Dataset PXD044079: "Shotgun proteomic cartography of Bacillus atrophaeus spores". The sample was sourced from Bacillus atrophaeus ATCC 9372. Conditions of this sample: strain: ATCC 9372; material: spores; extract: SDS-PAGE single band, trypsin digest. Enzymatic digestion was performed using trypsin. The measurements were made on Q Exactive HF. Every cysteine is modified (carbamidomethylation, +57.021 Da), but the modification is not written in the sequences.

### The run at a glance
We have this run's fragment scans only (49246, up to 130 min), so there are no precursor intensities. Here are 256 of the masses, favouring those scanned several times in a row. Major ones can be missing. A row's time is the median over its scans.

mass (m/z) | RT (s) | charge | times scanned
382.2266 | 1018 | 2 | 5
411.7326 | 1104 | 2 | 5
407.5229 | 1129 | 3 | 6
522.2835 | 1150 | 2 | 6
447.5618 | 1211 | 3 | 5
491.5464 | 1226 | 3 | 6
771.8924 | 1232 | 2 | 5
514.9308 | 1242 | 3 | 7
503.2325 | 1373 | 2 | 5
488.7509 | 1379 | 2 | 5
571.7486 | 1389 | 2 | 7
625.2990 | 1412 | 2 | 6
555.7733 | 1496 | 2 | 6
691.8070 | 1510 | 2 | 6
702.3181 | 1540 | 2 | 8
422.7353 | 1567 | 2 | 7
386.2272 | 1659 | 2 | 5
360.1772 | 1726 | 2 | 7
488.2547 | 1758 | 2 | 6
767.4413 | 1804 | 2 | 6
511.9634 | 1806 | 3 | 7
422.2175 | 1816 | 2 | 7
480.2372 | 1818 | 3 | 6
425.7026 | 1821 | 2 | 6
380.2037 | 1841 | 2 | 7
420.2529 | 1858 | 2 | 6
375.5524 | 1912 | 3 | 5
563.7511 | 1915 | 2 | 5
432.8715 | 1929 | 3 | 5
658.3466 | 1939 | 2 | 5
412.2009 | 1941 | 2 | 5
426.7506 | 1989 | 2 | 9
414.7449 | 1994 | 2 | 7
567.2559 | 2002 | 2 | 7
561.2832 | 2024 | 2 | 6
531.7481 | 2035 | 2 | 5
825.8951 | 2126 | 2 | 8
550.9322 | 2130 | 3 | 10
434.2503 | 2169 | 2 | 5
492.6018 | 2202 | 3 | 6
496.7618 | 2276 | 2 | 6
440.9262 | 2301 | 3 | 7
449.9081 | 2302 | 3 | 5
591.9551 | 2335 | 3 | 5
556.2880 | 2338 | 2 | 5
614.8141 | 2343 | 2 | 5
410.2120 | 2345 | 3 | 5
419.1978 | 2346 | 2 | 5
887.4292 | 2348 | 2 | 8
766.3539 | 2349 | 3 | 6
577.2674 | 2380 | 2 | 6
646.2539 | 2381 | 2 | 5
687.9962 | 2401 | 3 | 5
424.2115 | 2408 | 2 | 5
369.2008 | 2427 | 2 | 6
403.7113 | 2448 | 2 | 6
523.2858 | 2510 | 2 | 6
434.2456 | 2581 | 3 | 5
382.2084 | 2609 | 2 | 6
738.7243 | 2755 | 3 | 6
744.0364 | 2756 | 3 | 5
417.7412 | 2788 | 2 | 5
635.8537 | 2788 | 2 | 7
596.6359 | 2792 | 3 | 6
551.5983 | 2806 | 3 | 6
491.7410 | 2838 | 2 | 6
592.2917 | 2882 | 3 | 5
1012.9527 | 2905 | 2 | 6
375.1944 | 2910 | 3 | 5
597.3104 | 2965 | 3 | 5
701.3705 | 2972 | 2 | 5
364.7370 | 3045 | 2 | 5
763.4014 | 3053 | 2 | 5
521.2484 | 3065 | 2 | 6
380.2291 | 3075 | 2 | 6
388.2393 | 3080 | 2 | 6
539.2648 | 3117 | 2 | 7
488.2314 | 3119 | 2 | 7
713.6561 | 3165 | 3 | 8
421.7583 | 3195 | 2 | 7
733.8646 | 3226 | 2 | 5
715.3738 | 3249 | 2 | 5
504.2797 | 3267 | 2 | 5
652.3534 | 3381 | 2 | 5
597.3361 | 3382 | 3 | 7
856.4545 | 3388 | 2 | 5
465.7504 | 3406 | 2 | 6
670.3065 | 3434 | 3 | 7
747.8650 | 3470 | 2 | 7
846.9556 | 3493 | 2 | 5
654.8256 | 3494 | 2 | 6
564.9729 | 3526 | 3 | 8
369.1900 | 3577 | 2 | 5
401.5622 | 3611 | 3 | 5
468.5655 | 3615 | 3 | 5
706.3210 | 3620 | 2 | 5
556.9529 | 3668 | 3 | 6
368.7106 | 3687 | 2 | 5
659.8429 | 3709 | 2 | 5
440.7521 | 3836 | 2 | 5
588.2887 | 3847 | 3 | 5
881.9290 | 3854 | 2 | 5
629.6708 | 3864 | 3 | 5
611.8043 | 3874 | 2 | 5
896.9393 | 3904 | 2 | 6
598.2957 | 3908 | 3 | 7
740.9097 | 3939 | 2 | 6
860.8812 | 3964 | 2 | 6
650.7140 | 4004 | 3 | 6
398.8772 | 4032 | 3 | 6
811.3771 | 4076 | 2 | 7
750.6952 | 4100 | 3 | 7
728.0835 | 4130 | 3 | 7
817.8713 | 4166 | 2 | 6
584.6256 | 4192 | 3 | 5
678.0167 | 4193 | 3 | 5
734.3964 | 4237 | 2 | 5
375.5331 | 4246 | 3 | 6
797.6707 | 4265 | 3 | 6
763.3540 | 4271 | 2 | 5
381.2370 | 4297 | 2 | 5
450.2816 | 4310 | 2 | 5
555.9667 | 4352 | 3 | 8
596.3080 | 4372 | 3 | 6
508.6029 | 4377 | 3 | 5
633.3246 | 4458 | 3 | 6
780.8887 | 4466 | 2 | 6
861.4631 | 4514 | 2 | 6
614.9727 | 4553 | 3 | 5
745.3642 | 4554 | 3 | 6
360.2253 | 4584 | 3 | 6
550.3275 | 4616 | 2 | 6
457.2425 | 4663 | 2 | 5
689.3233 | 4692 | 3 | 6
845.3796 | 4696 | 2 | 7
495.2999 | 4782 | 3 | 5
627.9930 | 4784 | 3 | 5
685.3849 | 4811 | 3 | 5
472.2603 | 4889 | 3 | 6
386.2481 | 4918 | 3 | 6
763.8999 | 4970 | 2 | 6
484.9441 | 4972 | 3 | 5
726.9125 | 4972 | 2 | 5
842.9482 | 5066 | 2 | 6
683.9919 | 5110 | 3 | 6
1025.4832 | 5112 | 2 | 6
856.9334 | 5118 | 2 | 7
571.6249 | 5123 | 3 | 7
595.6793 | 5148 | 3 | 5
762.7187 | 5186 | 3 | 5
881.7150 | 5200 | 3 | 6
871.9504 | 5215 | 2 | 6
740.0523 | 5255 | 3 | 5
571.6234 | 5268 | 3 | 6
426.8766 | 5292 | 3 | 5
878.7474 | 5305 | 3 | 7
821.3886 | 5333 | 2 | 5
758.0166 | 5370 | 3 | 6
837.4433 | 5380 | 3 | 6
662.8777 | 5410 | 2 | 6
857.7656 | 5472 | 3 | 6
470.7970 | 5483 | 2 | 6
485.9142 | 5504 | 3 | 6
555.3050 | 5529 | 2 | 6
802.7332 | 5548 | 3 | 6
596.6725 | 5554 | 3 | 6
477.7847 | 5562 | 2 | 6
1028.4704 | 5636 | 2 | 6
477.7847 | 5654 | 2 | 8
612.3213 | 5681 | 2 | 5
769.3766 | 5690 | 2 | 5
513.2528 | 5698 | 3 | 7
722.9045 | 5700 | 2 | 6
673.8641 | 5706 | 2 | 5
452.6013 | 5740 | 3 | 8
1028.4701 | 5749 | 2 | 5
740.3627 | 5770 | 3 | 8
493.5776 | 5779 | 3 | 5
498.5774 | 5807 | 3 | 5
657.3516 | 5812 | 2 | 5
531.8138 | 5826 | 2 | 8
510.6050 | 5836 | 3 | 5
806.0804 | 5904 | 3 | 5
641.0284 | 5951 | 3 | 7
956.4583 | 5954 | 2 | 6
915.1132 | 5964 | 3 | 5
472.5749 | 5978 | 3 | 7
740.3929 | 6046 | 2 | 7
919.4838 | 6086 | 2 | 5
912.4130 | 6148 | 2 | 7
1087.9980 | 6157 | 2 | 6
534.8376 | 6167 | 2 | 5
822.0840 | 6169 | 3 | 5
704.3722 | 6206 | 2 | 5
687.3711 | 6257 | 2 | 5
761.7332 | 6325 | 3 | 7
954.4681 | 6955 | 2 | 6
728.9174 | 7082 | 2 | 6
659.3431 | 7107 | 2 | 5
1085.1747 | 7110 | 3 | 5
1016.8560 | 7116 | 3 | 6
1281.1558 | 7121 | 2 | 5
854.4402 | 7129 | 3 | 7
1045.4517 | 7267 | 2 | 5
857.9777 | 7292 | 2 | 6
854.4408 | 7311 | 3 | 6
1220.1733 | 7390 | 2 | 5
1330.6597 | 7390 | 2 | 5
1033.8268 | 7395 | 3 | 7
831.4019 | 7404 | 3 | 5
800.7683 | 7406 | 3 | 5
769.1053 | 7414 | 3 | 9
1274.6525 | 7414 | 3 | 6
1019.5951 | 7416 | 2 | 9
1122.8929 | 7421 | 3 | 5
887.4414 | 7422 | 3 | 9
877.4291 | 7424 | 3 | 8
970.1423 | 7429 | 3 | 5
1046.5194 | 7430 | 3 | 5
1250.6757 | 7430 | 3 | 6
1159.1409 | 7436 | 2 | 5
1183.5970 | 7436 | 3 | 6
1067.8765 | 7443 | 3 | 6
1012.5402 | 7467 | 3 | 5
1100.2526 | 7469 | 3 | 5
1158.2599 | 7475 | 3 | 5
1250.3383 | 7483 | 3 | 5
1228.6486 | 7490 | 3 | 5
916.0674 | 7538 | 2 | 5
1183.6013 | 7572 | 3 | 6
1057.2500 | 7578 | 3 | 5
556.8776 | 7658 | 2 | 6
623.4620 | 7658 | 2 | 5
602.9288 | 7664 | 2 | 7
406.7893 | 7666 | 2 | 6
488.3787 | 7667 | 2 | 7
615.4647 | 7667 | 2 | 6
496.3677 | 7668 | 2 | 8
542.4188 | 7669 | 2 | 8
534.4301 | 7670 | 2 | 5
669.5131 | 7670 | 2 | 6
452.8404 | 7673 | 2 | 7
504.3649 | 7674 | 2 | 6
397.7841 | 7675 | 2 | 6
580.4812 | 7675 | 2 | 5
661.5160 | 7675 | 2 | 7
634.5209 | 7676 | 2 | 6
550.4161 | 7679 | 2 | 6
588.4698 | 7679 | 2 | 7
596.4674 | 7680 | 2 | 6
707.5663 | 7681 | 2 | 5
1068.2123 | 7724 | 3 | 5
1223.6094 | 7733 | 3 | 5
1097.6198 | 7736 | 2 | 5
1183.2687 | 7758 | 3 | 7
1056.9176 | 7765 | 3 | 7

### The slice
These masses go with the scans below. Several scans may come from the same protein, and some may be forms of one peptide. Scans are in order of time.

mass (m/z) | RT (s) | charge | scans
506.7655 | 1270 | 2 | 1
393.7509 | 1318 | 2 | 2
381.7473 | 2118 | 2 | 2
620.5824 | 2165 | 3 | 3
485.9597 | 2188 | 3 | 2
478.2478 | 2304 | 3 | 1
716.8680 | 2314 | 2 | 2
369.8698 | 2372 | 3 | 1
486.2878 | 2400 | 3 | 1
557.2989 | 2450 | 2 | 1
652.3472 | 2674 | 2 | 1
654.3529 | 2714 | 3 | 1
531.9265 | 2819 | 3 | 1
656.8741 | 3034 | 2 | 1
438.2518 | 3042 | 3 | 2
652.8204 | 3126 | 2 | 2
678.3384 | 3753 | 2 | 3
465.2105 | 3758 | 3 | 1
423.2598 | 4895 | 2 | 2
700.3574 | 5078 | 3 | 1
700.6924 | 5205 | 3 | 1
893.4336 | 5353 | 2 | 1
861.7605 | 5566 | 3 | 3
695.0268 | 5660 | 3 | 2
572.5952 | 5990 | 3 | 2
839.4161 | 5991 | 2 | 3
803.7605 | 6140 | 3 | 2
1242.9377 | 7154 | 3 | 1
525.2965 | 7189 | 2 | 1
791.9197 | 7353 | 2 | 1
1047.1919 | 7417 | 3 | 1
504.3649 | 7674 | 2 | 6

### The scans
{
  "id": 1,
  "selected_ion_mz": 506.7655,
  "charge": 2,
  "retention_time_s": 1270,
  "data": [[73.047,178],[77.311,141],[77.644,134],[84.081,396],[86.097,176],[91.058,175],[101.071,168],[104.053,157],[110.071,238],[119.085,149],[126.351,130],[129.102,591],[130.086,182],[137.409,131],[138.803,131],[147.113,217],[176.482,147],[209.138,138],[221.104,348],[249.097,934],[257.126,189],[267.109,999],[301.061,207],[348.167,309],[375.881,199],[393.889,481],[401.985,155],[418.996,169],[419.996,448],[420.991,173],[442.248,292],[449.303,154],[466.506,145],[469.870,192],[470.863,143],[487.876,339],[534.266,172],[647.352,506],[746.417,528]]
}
Explained peaks:
y1	147.11
y4	534.27
y5	647.35
y6	746.42
y7(2+)	442.25
b2	267.11
y1-18	129.10
y1-17	130.09
b2-18	249.10
b3-18	348.17
int(QQ)	257.13
imm(K-17)	84.08
imm(L/I)	86.10
imm(Q)	101.07
imm(M)	104.05
imm(H)	110.07
Leading candidate: EHVIQQMK
Assignment confidence: 0.99
Other candidates: none found
Source protein: CorA-type Mg(2+) transporter (BATR1942_10685, A0ABM5LZ87)

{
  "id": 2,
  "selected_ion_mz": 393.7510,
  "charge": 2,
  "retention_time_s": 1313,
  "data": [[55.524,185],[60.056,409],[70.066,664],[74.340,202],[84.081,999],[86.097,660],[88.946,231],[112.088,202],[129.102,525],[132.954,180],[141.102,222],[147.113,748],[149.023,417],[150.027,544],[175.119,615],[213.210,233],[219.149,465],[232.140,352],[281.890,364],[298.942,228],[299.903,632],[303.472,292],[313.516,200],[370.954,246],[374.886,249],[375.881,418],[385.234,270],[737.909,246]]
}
Explained peaks: none
Leading candidate: no peptide assigned

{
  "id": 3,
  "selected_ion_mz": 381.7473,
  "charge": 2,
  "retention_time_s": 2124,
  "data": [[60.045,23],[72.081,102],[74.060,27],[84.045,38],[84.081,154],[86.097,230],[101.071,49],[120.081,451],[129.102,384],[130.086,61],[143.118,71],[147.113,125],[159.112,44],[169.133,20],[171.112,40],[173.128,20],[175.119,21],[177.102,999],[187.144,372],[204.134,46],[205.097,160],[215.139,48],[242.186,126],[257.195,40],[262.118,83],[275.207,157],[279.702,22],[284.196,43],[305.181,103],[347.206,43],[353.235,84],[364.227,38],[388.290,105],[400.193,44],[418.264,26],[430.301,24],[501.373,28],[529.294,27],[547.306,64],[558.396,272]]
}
Explained peaks:
y1	147.11
y2	275.21
y3	388.29
y4	501.37
y5	558.40
y5(2+)	279.70
y6(2+)	353.24
b2	205.10
b3	262.12
y1-18	129.10
y1-17	130.09
y2-18	257.20
a2	177.10
int(GI-28)	143.12
int(GI)	171.11
int(IK)	242.19
int(GII)	284.20
imm(K-17)	84.08
imm(L/I)	86.10
imm(F)	120.08
Leading candidate: GFGIIKK
Assignment confidence: 0.99
Other candidates: none found
Source protein: 3-hydroxybutyryl-CoA dehydrogenase (BATR1942_10385, A0ABM5LYR4)

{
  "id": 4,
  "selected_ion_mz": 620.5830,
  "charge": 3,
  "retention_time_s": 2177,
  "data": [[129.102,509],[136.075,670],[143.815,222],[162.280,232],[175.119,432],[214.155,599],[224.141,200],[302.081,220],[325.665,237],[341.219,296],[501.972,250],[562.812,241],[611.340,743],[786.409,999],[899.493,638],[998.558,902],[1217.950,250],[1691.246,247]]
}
Explained peaks: none
Leading candidate: unidentified

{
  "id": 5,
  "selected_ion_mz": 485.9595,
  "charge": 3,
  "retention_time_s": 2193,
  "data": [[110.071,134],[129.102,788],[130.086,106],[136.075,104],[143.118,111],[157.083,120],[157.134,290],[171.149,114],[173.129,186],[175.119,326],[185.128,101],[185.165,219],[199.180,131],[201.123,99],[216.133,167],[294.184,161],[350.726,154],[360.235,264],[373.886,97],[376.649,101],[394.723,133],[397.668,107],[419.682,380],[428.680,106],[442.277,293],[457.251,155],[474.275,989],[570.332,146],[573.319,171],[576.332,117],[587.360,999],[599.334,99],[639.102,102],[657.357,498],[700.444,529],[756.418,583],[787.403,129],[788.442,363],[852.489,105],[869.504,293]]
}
Explained peaks:
y1	175.12
y3	360.24
y4	474.28
y5	587.36
y5(2+)	294.18
y6	700.44
y6(2+)	350.73
b6	657.36
b7	756.42
b8	869.50
y4-17	457.25
y5-17	570.33
y11-17(2+)	599.33
b8-17	852.49
Leading candidate: KLQGTEVLINGKR
Assignment confidence: 0.99
Other candidates: none found
Source protein: Alanine racemase (BATR1942_21060, A0ABN3ZN09)

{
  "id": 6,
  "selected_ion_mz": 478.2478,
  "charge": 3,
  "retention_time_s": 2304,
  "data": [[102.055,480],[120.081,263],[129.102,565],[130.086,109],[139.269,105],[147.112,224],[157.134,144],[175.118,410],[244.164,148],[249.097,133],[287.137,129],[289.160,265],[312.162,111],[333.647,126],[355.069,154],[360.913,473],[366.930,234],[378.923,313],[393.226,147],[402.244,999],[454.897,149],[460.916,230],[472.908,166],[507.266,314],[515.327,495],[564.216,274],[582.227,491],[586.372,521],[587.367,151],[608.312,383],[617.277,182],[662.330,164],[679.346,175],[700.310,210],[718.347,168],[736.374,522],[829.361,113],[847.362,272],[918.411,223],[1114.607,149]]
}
Explained peaks:
y1	175.12
y2	289.16
y3	402.24
y4	515.33
y5	586.37
b5	617.28
b7	847.36
b8	918.41
b6-18	700.31
b7-18	829.36
imm(E)	102.06
Leading candidate: KTEEETEAIINR
Assignment confidence: 0.99
Other candidates: none found
Source protein: 3-hydroxybutyryl-CoA dehydrogenase (BATR1942_10385, A0ABM5LYR4)
Further peaks fit a co-eluting peptide: EHGSGNLGATNAFR [z=3] - y3 393.23, y4 507.27, b6 582.23, y5 608.31, y6 679.35, y7 736.37

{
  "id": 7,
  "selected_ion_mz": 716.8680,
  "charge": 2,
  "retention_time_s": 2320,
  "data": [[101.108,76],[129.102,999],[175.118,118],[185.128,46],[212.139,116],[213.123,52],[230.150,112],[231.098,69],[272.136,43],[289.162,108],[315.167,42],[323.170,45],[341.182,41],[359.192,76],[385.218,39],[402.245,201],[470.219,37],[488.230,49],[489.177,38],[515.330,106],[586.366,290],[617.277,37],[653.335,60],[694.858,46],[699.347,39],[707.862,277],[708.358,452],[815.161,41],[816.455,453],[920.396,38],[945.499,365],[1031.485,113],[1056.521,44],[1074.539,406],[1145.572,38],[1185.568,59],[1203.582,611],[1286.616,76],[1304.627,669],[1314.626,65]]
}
The same neutral mass as scan 6, in a different charge state and at about the same time. Shared peaks include scan 6's b5, y1, y2, y3, y4 and y5.
Explained peaks:
y1	175.12
y2	289.16
y3	402.25
y4	515.33
y5	586.37
y7	816.46
y8	945.50
y9	1074.54
y10	1203.58
y11	1304.63
b2	230.15
b3	359.19
b4	488.23
b5	617.28
b9	1031.49
y2-17	272.14
y3-17	385.22
y9-18	1056.52
y10-18	1185.57
y11-18	1286.62
b2-18	212.14
b2-17	213.12
b3-18	341.18
b4-18	470.22
a1	101.11
p-18(2+)	707.86
p-17(2+)	708.36
int(AI)	185.13
int(TE)	231.10
Leading candidate: KTEEETEAIINR
Assignment confidence: 0.99
Other candidates: none found
Source protein: 3-hydroxybutyryl-CoA dehydrogenase (BATR1942_10385, A0ABM5LYR4)

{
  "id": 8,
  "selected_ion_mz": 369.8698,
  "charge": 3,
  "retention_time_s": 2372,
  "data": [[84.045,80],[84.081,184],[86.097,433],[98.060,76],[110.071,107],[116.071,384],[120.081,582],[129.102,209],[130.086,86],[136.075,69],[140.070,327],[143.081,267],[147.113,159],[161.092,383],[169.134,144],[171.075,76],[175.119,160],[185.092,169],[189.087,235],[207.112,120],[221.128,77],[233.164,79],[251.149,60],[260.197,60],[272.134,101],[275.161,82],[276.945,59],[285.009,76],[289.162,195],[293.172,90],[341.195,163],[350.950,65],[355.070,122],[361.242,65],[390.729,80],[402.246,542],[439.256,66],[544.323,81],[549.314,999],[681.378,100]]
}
Explained peaks:
y1	147.11
y2	260.20
y4	544.32
y5	681.38
y5(2+)	341.20
y6(2+)	390.73
y7(2+)	439.26
y7(3+)	293.17
y1-18	129.10
y1-17	130.09
imm(E-18)	84.05
imm(K-17)	84.08
imm(L/I)	86.10
imm(H)	110.07
imm(F)	120.08
Leading candidate: ETPVHFHLK
Assignment confidence: 0.99
Other candidates: none found
Source protein: Alanine racemase (BATR1942_21060, A0ABN3ZN09)

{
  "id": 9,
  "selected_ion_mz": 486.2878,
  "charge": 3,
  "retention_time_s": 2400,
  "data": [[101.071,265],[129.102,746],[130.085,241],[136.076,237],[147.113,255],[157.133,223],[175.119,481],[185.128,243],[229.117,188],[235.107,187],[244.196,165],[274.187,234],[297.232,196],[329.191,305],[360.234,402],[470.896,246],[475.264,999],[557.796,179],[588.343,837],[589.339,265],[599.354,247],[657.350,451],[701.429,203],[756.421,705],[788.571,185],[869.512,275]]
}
Against scan 5, this peptide measures about 0.98 Da heavier. Shared peaks include scan 5's b6, b7, b8, y1 and y3. Shifted by that mass: that scan's y4 to 475.26, y5 to 588.34, y6 to 701.43.
Explained peaks:
y1	175.12
y3	360.23
y4	475.26
y5	588.34
y6	701.43
b6	657.35
b7	756.42
b8	869.51
int(EV)	229.12
imm(Q)	101.07
Leading candidate: KLQGTEVLIN(+0.98)GKR
Assignment confidence: 0.99
Other candidates: none found
Source protein: Alanine racemase (BATR1942_21060, A0ABN3ZN09)

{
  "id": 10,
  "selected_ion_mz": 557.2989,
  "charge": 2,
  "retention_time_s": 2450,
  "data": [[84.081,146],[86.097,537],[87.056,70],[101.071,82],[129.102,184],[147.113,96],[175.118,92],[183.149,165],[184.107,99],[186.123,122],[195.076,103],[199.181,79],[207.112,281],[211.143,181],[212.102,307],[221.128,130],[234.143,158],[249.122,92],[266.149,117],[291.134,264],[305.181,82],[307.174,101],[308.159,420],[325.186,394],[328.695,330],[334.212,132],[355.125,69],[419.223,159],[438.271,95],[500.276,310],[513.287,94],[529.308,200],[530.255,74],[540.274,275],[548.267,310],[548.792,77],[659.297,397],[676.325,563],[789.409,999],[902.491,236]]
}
Explained peaks:
y1	147.11
y2	234.14
y3	305.18
y4	419.22
y5	548.27
y6	676.33
y7	789.41
y8	902.49
y9(2+)	500.28
b2	212.10
b3	325.19
b4	438.27
y1-18	129.10
y5-18	530.26
y6-17	659.30
b2-17	195.08
b3-18	307.17
b3-17	308.16
a1	87.06
a2	184.11
int(PL-28)	183.15
int(PL)	211.14
imm(K-17)	84.08
imm(L/I)	86.10
imm(Q)	101.07
Leading candidate: NPLLQENASK
Assignment confidence: 0.99
Other candidates: none found
Source protein: Alanine racemase (BATR1942_21060, A0ABN3ZN09)

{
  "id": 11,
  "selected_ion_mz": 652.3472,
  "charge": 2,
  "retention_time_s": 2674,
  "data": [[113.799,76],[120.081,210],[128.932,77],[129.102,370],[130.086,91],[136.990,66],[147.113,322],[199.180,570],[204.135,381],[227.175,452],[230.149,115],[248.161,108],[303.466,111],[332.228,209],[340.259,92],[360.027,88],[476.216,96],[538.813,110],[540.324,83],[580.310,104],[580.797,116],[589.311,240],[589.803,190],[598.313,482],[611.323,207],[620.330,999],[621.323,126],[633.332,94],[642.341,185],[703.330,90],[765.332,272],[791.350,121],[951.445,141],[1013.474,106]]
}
Explained peaks: none
Leading candidate: no peptide assigned

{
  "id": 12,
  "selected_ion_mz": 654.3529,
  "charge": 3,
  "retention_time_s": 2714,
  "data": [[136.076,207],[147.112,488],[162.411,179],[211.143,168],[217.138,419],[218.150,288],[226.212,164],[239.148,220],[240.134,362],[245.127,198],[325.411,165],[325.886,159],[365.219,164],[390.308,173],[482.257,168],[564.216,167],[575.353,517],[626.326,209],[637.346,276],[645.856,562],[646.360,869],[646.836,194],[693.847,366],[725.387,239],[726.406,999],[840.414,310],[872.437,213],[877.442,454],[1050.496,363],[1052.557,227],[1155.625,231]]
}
Explained peaks:
y1	147.11
y2	218.15
y3	365.22
y5	575.35
y10	1155.63
y13(2+)	726.41
b2	245.13
b12(2+)	693.85
b15(2+)	872.44
a2	217.14
Leading candidate: MLQHPAKPDRPDPLFAK
Assignment confidence: 0.90
Other candidates: none found
Source protein: Manganese-containing catalase (BATR1942_20945, A0ABN3ZG85)

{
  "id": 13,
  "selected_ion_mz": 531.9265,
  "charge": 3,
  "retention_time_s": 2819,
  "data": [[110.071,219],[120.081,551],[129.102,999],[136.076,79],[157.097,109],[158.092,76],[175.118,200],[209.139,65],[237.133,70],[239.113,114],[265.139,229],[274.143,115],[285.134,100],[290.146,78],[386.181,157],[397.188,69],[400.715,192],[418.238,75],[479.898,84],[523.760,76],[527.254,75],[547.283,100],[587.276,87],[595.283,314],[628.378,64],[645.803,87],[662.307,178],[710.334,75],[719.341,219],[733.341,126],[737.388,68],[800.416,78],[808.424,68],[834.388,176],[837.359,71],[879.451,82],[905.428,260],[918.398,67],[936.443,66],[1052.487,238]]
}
Explained peaks:
y1	175.12
y2	290.15
y3	418.24
y4	547.28
y4(2+)	274.14
y5	662.31
y6	733.34
y7	834.39
y8	905.43
y9	1052.49
y10(2+)	595.28
y11(2+)	645.80
y12(2+)	719.34
y12(3+)	479.90
b2	157.10
b13(2+)	710.33
y1-17	158.09
y4-18(2+)	265.14
a2	129.10
int(TH)	239.11
int(HF)	285.13
int(FTH)	386.18
imm(H)	110.07
imm(F)	120.08
Leading candidate: GVFTHFATADEKDR
Assignment confidence: 0.99
Other candidates: none found
Source protein: Alanine racemase (BATR1942_21060, A0ABN3ZN09)

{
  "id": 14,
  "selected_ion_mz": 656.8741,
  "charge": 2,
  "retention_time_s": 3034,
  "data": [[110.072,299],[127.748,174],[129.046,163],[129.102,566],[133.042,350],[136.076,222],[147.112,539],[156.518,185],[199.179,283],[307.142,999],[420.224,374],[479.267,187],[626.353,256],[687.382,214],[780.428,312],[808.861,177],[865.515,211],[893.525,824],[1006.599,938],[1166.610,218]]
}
Explained peaks:
y1	147.11
y2	307.14
y3	420.22
y6	687.38
y8(2+)	479.27
b5	626.35
b7	780.43
b8	893.53
b9	1006.60
b10	1166.61
y1-18	129.10
a2	199.18
a8	865.52
imm(C(cam))	133.04
Leading candidate: ILERNPGLLCK
Assignment confidence: 0.99
Other candidates: none found
Source protein: Alanine racemase (BATR1942_21060, A0ABN3ZN09)

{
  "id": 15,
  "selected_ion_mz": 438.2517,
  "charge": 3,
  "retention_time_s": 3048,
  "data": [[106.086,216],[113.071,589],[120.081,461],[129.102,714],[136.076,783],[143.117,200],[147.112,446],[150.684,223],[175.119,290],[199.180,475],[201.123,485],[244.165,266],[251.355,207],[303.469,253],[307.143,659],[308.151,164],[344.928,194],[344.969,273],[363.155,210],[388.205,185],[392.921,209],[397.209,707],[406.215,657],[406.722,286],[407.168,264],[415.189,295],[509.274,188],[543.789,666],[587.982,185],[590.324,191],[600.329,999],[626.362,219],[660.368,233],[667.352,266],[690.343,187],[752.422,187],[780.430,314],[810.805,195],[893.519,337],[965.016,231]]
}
Same neutral mass as scan 14, in a different charge state and at about the same time. Recurring here: scan 14's b5, b7, b8, y1 and y2.
Explained peaks:
y1	147.11
y2	307.14
y5	590.32
y9(2+)	543.79
y10(2+)	600.33
b5	626.36
b7	780.43
b8	893.52
y1-18	129.10
a2	199.18
Leading candidate: ILERNPGLLCK
Assignment confidence: 0.99
Other candidates: none found
Source protein: Alanine racemase (BATR1942_21060, A0ABN3ZN09)

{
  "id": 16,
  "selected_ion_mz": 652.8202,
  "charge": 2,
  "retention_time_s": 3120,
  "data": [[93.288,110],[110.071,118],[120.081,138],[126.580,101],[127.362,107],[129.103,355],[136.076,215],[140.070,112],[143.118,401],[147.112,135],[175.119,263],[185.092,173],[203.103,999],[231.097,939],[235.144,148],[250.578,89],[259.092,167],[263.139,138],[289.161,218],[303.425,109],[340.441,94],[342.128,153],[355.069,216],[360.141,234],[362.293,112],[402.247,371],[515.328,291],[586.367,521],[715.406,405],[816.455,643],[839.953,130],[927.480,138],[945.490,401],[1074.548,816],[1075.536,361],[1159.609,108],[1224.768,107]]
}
Relative to scan 7, this peptide measures about 128.10 Da lighter. Recurring here: that scan's y1, y2, y3, y4, y5, y7, y8 and y9. Moved by the same mass: scan 7's b3 to 231.10 (b2 here), b4 to 360.14 (b3 here).
Explained peaks:
y1	175.12
y2	289.16
y3	402.25
y4	515.33
y5	586.37
y6	715.41
y7	816.46
y8	945.49
y9	1074.55
b2	231.10
b3	360.14
y8-18	927.48
b3-18	342.13
a2	203.10
int(EE)	259.09
Leading candidate: TEEETEAIINR
Assignment confidence: 0.99
Other candidates: none found
Source protein: 3-hydroxybutyryl-CoA dehydrogenase (BATR1942_10385, A0ABM5LYR4)

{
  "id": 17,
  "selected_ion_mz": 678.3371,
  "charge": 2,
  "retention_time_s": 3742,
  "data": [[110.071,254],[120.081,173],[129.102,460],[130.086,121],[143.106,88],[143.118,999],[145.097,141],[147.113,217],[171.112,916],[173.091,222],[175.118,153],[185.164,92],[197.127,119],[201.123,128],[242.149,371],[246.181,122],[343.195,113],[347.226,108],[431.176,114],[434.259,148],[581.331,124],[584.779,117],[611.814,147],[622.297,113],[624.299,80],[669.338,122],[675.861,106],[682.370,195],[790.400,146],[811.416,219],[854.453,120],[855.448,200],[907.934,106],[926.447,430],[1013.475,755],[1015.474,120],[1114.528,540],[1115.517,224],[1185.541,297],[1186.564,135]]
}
Explained peaks:
y1	147.11
y2	246.18
y3	347.23
y4	434.26
y5	581.33
y6	682.37
y7	811.42
y8	926.45
y9	1013.48
y10	1114.53
y11	1185.54
b2	171.11
b3	242.15
b4	343.20
y1-18	129.10
y1-17	130.09
y11-17(2+)	584.78
a2	143.12
p-18(2+)	669.34
int(AT-28)	145.10
int(AT)	173.09
int(TV)	201.12
imm(F)	120.08
Leading candidate: GLATSDETFSTVK
Assignment confidence: 0.99
Other candidates: none found
Source protein: 3-hydroxybutyryl-CoA dehydrogenase (BATR1942_10385, A0ABM5LYR4)

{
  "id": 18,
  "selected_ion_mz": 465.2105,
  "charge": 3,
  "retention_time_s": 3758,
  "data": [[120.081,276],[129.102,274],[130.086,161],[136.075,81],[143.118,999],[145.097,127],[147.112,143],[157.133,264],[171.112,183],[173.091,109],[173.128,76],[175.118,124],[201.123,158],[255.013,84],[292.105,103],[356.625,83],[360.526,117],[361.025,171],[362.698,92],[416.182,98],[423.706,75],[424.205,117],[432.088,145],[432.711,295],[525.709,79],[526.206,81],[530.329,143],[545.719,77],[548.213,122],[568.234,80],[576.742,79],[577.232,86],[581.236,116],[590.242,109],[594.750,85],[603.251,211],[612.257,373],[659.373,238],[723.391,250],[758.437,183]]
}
Explained peaks:
y1	147.11
y10(2+)	576.74
y11(2+)	612.26
b2	171.11
y1-18	129.10
y1-17	130.09
y11-18(2+)	603.25
a2	143.12
imm(F)	120.08
Leading candidate: GLATSDETFSTVK, carrying a calcium ion in place of two protons (+37.947 Da) at an undetermined site
Assignment confidence: 0.40
Other candidates: none found
Source protein: 3-hydroxybutyryl-CoA dehydrogenase (BATR1942_10385, A0ABM5LYR4), if the peptide is right

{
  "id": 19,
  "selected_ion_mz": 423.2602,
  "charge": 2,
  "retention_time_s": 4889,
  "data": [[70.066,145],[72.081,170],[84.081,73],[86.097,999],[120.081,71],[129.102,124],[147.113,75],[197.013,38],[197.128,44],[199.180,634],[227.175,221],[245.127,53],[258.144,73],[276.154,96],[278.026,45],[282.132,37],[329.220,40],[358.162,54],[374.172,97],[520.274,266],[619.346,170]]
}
Explained peaks:
y1	147.11
y2	276.15
y4	520.27
y5	619.35
b2	227.18
y1-18	129.10
y2-18	258.14
a2	199.18
int(VP)	197.13
int(PF)	245.13
int(PFE)	374.17
imm(P)	70.07
imm(V)	72.08
imm(K-17)	84.08
imm(L/I)	86.10
imm(F)	120.08
Leading candidate: LIVPFEK
Assignment confidence: 0.98
Other candidates: none found
Source protein: YviA (BATR1942_15635, A0ABM5M1G6)

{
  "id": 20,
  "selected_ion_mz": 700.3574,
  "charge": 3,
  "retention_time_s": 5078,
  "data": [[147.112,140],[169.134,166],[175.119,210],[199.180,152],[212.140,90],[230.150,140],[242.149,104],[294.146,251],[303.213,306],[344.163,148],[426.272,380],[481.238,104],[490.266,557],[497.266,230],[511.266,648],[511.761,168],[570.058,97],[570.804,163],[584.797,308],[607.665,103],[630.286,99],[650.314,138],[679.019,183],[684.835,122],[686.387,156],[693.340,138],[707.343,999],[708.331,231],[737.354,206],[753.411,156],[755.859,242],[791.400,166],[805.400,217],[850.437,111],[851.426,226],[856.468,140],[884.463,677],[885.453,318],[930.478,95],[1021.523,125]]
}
Explained peaks:
y1	147.11
y2	294.15
y4	490.27
y6	686.39
b7	753.41
b8	884.46
b9	1021.52
b9(2+)	511.27
b10(2+)	584.80
b11(2+)	650.31
b12(2+)	707.34
b13(2+)	755.86
b14(2+)	805.40
y2-64	230.15
y4-64	426.27
a8	856.47
p-64(3+)	679.02
int(PVM(+15.99))	344.16
Leading candidate: RPESIIGMHFMNPVPVM(+15.99)K
Assignment confidence: 0.99
Other candidates: none found
Source protein: 3-hydroxybutyryl-CoA dehydrogenase (BATR1942_10385, A0ABM5LYR4)

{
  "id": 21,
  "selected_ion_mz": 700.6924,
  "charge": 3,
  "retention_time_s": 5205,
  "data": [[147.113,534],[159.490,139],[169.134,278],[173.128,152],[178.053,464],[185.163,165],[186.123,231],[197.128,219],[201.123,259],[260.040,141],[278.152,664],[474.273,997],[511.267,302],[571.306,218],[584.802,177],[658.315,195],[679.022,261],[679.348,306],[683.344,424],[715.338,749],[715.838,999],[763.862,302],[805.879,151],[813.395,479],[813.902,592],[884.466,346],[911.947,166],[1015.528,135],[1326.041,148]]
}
Explained peaks:
y1	147.11
y2	278.15
y4	474.27
b8	884.47
b9(2+)	511.27
b10(2+)	584.80
b11(2+)	658.32
b12(2+)	715.34
b13(2+)	763.86
b14(2+)	813.40
p-64(3+)	679.02
int(PV-28)	169.13
int(SI-28)	173.13
int(PV)	197.13
int(SI)	201.12
b12(2+) isotope	715.84
b14(2+) isotope	813.90
Leading candidate: RPESIIGMHFM(+15.99)NPVPVMK via the M+1 peak
Assignment confidence: 0.99
Other candidates: none found
Source protein: 3-hydroxybutyryl-CoA dehydrogenase (BATR1942_10385, A0ABM5LYR4)

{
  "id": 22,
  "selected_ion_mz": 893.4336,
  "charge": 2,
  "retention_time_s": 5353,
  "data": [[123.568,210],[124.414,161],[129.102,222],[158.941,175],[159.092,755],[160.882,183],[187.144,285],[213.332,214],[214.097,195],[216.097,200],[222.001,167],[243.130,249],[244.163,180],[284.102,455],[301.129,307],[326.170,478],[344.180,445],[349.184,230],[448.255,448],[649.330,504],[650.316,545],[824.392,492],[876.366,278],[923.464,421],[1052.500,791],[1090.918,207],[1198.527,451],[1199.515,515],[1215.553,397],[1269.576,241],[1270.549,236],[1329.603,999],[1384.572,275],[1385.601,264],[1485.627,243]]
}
Explained peaks:
y3	349.18
y7	824.39
y8	923.46
y9	1052.50
y10	1215.55
y11	1329.60
b2	243.13
b3	344.18
y10-17	1198.53
b3-18	326.17
Leading candidate: LETINYEVTCTISSR
Assignment confidence: 0.90
Other candidates: none found
Source protein: Alanine racemase (BATR1942_21060, A0ABN3ZN09)

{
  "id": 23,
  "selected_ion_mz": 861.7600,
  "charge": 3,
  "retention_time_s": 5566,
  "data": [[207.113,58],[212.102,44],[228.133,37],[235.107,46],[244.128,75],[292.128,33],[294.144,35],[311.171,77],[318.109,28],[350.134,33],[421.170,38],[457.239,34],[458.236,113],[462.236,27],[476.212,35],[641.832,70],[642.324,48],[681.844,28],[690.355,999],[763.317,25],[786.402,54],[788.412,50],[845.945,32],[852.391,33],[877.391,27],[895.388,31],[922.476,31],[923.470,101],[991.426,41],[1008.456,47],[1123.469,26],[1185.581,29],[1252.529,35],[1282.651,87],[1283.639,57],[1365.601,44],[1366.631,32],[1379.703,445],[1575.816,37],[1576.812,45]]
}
Explained peaks:
y4	458.24
y7	786.40
y8	923.47
y8(2+)	462.24
y10	1185.58
y11	1282.65
y11(2+)	641.83
y12	1379.70
y12(2+)	690.36
y14	1575.82
y14(2+)	788.41
b2	235.11
b3	292.13
b4	421.17
b9	1008.46
y12-17(2+)	681.84
b7-18	763.32
b8-17	877.39
b9-17	991.43
a2	207.11
int(NP)	212.10
int(LN)	228.13
int(NPV)	311.17
int(GEM)	318.11
int(YGE)	350.13
int(QTLN)	457.24
y14 isotope	1576.81
Leading candidate: AYGEMQTLNPVPPYVHNTLPGRE
Assignment confidence: 0.90
Other candidates: none found
Source protein: Manganese-containing catalase (BATR1942_20945, A0ABN3ZG85)

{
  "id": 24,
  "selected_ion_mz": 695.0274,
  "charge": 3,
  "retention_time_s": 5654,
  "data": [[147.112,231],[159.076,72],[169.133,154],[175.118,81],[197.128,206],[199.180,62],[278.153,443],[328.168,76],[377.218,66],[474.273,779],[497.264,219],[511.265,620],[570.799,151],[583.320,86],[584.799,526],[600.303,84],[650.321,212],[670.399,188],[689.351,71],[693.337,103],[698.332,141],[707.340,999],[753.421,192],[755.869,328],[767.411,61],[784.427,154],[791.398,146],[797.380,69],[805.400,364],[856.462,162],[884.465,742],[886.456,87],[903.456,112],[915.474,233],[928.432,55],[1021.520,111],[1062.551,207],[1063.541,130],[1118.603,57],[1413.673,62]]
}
Compared with scan 20, the neutral mass is about 15.99 Da lighter. Shared peaks include that scan's b9, b9(2+), b10(2+), b11(2+), b12(2+), b13(2+), b14(2+) and y1. Moved by the same mass: that scan's y2 to 278.15, y4 to 474.27, y6 to 670.40.
Explained peaks:
y1	147.11
y2	278.15
y3	377.22
y4	474.27
y6	670.40
y7	784.43
y8	915.47
y9	1062.55
y10(2+)	600.30
b5	583.32
b7	753.42
b8	884.47
b9	1021.52
b9(2+)	511.27
b10(2+)	584.80
b11(2+)	650.32
b12	1413.67
b12(2+)	707.34
b13(2+)	755.87
b14(2+)	805.40
b16(2+)	903.46
y7-17	767.41
b12-18(2+)	698.33
p-17(3+)	689.35
int(PV-28)	169.13
int(PV)	197.13
int(PVM)	328.17
Leading candidate: RPESIIGMHFMNPVPVMK
Assignment confidence: 0.99
Other candidates: none found
Source protein: 3-hydroxybutyryl-CoA dehydrogenase (BATR1942_10385, A0ABM5LYR4)

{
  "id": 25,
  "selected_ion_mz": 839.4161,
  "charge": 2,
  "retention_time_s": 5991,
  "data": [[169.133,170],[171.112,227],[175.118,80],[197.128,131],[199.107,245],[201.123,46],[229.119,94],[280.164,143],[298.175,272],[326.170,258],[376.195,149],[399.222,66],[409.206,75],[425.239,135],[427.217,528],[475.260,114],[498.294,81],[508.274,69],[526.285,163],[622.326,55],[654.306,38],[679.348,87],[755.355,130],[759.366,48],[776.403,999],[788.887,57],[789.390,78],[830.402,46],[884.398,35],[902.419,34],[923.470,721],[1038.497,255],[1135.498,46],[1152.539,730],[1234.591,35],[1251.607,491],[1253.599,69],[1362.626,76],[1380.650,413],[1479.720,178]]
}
Explained peaks:
y1	175.12
y3	376.20
y4	475.26
y5	622.33
y6	679.35
y7	776.40
y8	923.47
y9	1038.50
y10	1152.54
y11	1251.61
y12	1380.65
y13	1479.72
y14(2+)	788.89
b2	199.11
b3	298.18
b4	427.22
b5	526.29
b7	755.36
b8	902.42
y11-17	1234.59
b3-18	280.16
b4-18	409.21
b5-18	508.27
a2	171.11
a4	399.22
a5	498.29
p-18(2+)	830.40
int(PV-28)	169.13
int(PV)	197.13
int(VE-28)	201.12
int(VE)	229.12
int(PVE)	326.17
int(PVEV)	425.24
int(PVEVND)	654.31
y14(2+) isotope	789.39
Leading candidate: TPVEVNDFPGFVSNR
Assignment confidence: 0.99
Other candidates: none found
Source protein: 3-hydroxybutyryl-CoA dehydrogenase (BATR1942_10385, A0ABM5LYR4)

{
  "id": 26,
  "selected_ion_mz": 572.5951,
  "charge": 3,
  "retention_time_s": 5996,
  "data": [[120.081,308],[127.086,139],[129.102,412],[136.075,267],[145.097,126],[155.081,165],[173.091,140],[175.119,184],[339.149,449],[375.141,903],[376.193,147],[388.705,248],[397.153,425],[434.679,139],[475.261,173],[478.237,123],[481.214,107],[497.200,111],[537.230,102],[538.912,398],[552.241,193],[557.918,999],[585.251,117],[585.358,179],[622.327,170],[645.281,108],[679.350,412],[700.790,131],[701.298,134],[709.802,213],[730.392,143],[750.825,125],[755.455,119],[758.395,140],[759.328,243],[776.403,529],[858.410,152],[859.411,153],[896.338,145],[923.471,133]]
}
Compared with scan 25, the neutral mass is about 37.95 Da heavier. The peaks in common include scan 25's y1, y3, y4, y5, y6, y7 and y8.
Explained peaks:
y1	175.12
y3	376.19
y4	475.26
y5	622.33
y6	679.35
y7	776.40
y7(2+)	388.71
y8	923.47
y11(2+)	645.28
y12(2+)	709.80
y14(3+)	538.91
y7-18	758.40
y12-18(2+)	700.79
y13-17(2+)	750.83
imm(F)	120.08
Leading candidate: TPVEVNDFPGFVSNR + a calcium ion in place of two protons (+37.947 Da) (site open)
Assignment confidence: 0.90
Other candidates: none found
Source protein: 3-hydroxybutyryl-CoA dehydrogenase (BATR1942_10385, A0ABM5LYR4)

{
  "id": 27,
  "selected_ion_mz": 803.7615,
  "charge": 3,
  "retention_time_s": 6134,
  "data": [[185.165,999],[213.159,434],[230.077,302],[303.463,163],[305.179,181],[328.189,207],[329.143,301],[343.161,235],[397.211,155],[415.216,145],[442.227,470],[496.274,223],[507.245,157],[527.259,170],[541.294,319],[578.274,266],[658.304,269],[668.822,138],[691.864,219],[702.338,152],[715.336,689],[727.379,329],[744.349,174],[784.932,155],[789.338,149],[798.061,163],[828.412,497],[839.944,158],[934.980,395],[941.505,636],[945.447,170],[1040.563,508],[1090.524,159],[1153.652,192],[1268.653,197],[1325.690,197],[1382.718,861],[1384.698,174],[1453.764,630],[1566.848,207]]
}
Explained peaks:
y3	305.18
y5	507.25
y6	578.27
y7	715.34
y8	828.41
y9	941.51
y10	1040.56
y11	1153.65
y12	1268.65
y13	1325.69
y14	1382.72
y14(2+)	691.86
y15	1453.76
y15(2+)	727.38
y16	1566.85
y19(2+)	934.98
b2	213.16
b3	328.19
b4	442.23
b5	541.29
y22-17(2+)	1090.52
a2	185.17
int(DN)	230.08
int(DNV)	329.14
int(IDN)	343.16
Leading candidate: VIDNVSSQLAGGDIVLLHASDSAK
Assignment confidence: 0.99
Other candidates: none found
Source protein: Polysaccharide deacetylase involved in sporulation (BATR1942_19400, A0ABN3ZLL7)

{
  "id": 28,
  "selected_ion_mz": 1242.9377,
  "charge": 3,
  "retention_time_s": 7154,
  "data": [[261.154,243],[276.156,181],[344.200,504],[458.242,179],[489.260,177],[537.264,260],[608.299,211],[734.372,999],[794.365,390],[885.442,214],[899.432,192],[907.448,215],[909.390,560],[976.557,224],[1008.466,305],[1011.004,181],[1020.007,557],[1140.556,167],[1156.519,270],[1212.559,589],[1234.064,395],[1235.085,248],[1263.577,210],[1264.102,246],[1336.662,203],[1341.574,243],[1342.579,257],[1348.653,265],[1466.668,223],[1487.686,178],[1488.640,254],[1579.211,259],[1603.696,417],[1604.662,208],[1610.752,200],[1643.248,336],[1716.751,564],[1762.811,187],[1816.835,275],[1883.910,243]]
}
Explained peaks:
y2	276.16
y6	734.37
y16	1883.91
y25(2+)	1348.65
b3	344.20
b9-18	885.44
Leading candidate: IMVVGAGQM(+15.99)GAGIAQTAAEAGFNVMMNDLKPDFVEK
Assignment confidence: 0.55
Other candidates: none found
Source protein: 3-hydroxybutyryl-CoA dehydrogenase (BATR1942_10385, A0ABM5LYR4), if the peptide is right

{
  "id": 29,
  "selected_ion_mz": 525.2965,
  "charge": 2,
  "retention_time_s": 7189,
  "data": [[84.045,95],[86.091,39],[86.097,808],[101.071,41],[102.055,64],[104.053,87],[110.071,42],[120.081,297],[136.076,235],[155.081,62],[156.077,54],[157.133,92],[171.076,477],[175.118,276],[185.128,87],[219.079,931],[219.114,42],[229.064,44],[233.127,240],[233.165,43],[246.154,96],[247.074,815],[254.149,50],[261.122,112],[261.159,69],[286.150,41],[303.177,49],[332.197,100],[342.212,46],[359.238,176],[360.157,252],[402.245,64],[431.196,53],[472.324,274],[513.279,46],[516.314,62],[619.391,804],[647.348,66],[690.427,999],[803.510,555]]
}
Explained peaks:
y1	175.12
y2	246.15
y3	359.24
y4	472.32
y5	619.39
y6	690.43
y7	803.51
b2	247.07
b3	360.16
b4	431.20
y3-17	342.21
b2-18	229.06
a2	219.08
int(LA-28)	157.13
int(LA)	185.13
int(AF)	219.11
int(FL-28)	233.17
int(FL)	261.16
int(LAF)	332.20
imm(L/I)	86.10
imm(M)	104.05
imm(F)	120.08
Leading candidate: DMLAFLLAR
Assignment confidence: 0.99
Other candidates: none found
Source protein: Manganese-containing catalase (BATR1942_20945, A0ABN3ZG85)

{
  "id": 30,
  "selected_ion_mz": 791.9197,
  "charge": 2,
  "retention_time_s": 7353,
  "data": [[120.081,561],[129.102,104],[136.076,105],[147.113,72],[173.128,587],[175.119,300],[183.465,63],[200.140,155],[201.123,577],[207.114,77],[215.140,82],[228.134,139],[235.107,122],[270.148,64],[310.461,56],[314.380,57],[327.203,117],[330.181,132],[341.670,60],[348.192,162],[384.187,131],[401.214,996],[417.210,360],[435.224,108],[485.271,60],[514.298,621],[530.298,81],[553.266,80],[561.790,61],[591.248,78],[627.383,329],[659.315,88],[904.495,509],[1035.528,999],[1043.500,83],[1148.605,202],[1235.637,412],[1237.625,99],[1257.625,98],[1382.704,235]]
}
Explained peaks:
y1	175.12
y3	401.21
y4	514.30
y5	627.38
y7	904.50
y8	1035.53
y9	1148.61
y10	1235.64
y11	1382.70
b2	201.12
b3	348.19
b4	435.22
y3-17	384.19
b3-18	330.18
b4-18	417.21
b5-18	530.30
a2	173.13
int(FS-28)	207.11
int(FS)	235.11
imm(F)	120.08
imm(Y)	136.08
Leading candidate: SIFSIMNYLLPER
Assignment confidence: 0.99
Other candidates: none found
Source protein: Phosphoenolpyruvate carboxykinase (ATP) (pckA, A0ABM5M016)

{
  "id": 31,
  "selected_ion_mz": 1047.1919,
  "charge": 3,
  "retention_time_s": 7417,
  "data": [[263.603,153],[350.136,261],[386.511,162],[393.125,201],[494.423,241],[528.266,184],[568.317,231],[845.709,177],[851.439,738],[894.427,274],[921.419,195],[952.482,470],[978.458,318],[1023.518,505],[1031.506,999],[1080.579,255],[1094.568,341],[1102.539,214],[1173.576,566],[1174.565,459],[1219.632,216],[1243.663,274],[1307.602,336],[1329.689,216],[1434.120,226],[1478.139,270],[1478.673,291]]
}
Explained peaks:
y9	1031.51
y10	1102.54
y11	1173.58
y13	1329.69
b11	1243.66
Leading candidate: VLLPMINEAVYCIYEGVAAPEAIDEVMK via the M+2 peak
Assignment confidence: 0.55
Other candidates: none found
Source protein: 3-hydroxybutyryl-CoA dehydrogenase (BATR1942_10385, A0ABM5LYR4), if the peptide is right

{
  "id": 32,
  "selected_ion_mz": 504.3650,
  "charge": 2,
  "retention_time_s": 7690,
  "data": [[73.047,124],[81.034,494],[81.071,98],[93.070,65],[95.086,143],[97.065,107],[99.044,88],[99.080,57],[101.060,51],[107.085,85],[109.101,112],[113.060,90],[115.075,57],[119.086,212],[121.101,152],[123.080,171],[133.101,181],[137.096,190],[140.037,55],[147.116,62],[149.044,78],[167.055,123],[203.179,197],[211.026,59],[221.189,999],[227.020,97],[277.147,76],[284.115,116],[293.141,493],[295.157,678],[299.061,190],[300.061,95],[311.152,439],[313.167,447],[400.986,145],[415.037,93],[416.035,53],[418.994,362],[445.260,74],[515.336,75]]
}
Explained peaks: none
Leading candidate: none found

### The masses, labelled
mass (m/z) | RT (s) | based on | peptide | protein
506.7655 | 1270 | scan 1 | EHVIQQMK | CorA-type Mg(2+) transporter (A0ABM5LZ87)
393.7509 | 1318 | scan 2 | unlabelled | -
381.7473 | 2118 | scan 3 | GFGIIKK | 3-hydroxybutyryl-CoA dehydrogenase (A0ABM5LYR4)
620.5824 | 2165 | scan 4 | unlabelled | -
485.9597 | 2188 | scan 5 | KLQGTEVLINGKR | Alanine racemase (A0ABN3ZN09)
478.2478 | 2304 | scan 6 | KTEEETEAIINR | 3-hydroxybutyryl-CoA dehydrogenase (A0ABM5LYR4)
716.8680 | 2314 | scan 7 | KTEEETEAIINR | 3-hydroxybutyryl-CoA dehydrogenase (A0ABM5LYR4)
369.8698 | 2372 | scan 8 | ETPVHFHLK | Alanine racemase (A0ABN3ZN09)
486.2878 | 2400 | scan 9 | KLQGTEVLIN(+0.98)GKR | Alanine racemase (A0ABN3ZN09)
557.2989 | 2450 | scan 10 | NPLLQENASK | Alanine racemase (A0ABN3ZN09)
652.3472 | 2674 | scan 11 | unlabelled | -
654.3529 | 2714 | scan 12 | MLQHPAKPDRPDPLFAK | Manganese-containing catalase (A0ABN3ZG85)
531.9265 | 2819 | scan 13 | GVFTHFATADEKDR | Alanine racemase (A0ABN3ZN09)
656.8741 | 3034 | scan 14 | ILERNPGLLCK | Alanine racemase (A0ABN3ZN09)
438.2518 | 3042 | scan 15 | ILERNPGLLCK | Alanine racemase (A0ABN3ZN09)
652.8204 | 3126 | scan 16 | TEEETEAIINR | 3-hydroxybutyryl-CoA dehydrogenase (A0ABM5LYR4)
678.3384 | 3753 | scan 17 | GLATSDETFSTVK | 3-hydroxybutyryl-CoA dehydrogenase (A0ABM5LYR4)
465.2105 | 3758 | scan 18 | GLATSDETFSTVK, carrying a calcium ion in place of two protons (+37.947 Da) at an undetermined site (only a guess) | 3-hydroxybutyryl-CoA dehydrogenase (A0ABM5LYR4), if the peptide is right
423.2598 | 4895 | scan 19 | LIVPFEK | YviA (A0ABM5M1G6)
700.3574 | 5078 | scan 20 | RPESIIGMHFMNPVPVM(+15.99)K | 3-hydroxybutyryl-CoA dehydrogenase (A0ABM5LYR4)
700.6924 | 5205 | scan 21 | RPESIIGMHFM(+15.99)NPVPVMK via the M+1 peak | 3-hydroxybutyryl-CoA dehydrogenase (A0ABM5LYR4)
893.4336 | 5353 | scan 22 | LETINYEVTCTISSR | Alanine racemase (A0ABN3ZN09)
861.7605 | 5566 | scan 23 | AYGEMQTLNPVPPYVHNTLPGRE | Manganese-containing catalase (A0ABN3ZG85)
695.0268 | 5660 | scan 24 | RPESIIGMHFMNPVPVMK | 3-hydroxybutyryl-CoA dehydrogenase (A0ABM5LYR4)
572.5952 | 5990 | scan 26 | TPVEVNDFPGFVSNR + a calcium ion in place of two protons (+37.947 Da) (site open) | 3-hydroxybutyryl-CoA dehydrogenase (A0ABM5LYR4)
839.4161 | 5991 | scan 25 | TPVEVNDFPGFVSNR | 3-hydroxybutyryl-CoA dehydrogenase (A0ABM5LYR4)
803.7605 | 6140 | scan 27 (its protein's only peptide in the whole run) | VIDNVSSQLAGGDIVLLHASDSAK | Polysaccharide deacetylase involved in sporulation (A0ABN3ZLL7) (rests on one peptide)
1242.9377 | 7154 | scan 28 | IMVVGAGQM(+15.99)GAGIAQTAAEAGFNVMMNDLKPDFVEK (uncertain) | 3-hydroxybutyryl-CoA dehydrogenase (A0ABM5LYR4), if the peptide is right
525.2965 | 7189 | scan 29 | DMLAFLLAR | Manganese-containing catalase (A0ABN3ZG85)
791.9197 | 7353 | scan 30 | SIFSIMNYLLPER | pckA
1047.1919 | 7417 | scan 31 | VLLPMINEAVYCIYEGVAAPEAIDEVMK via the M+2 peak (uncertain) | 3-hydroxybutyryl-CoA dehydrogenase (A0ABM5LYR4), if the peptide is right
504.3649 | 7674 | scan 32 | unlabelled | -

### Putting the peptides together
- Scans 3, 6, 7, 16, 17, 20, 21, 24, 25 and 26: 6 peptides of 3-hydroxybutyryl-CoA dehydrogenase (BATR1942_10385, A0ABM5LYR4). These scans cover residues 42-48, 59-70, 132-149, 156-168 and 177-191 of its 283 residues. Scans 18, 28 and 31 may belong here too.
- Scans 5, 8, 9, 10, 13, 14, 15 and 22: 6 peptides of Alanine racemase (BATR1942_21060, A0ABN3ZN09). These scans cover residues 122-130, 152-176, 292-304, 350-364 and 380-389 of its 389 residues.
- Scans 12, 23 and 29: 3 peptides of Manganese-containing catalase (BATR1942_20945, A0ABN3ZG85). These scans cover residues 7-23, 170-178 and 251-273 of its 273 residues.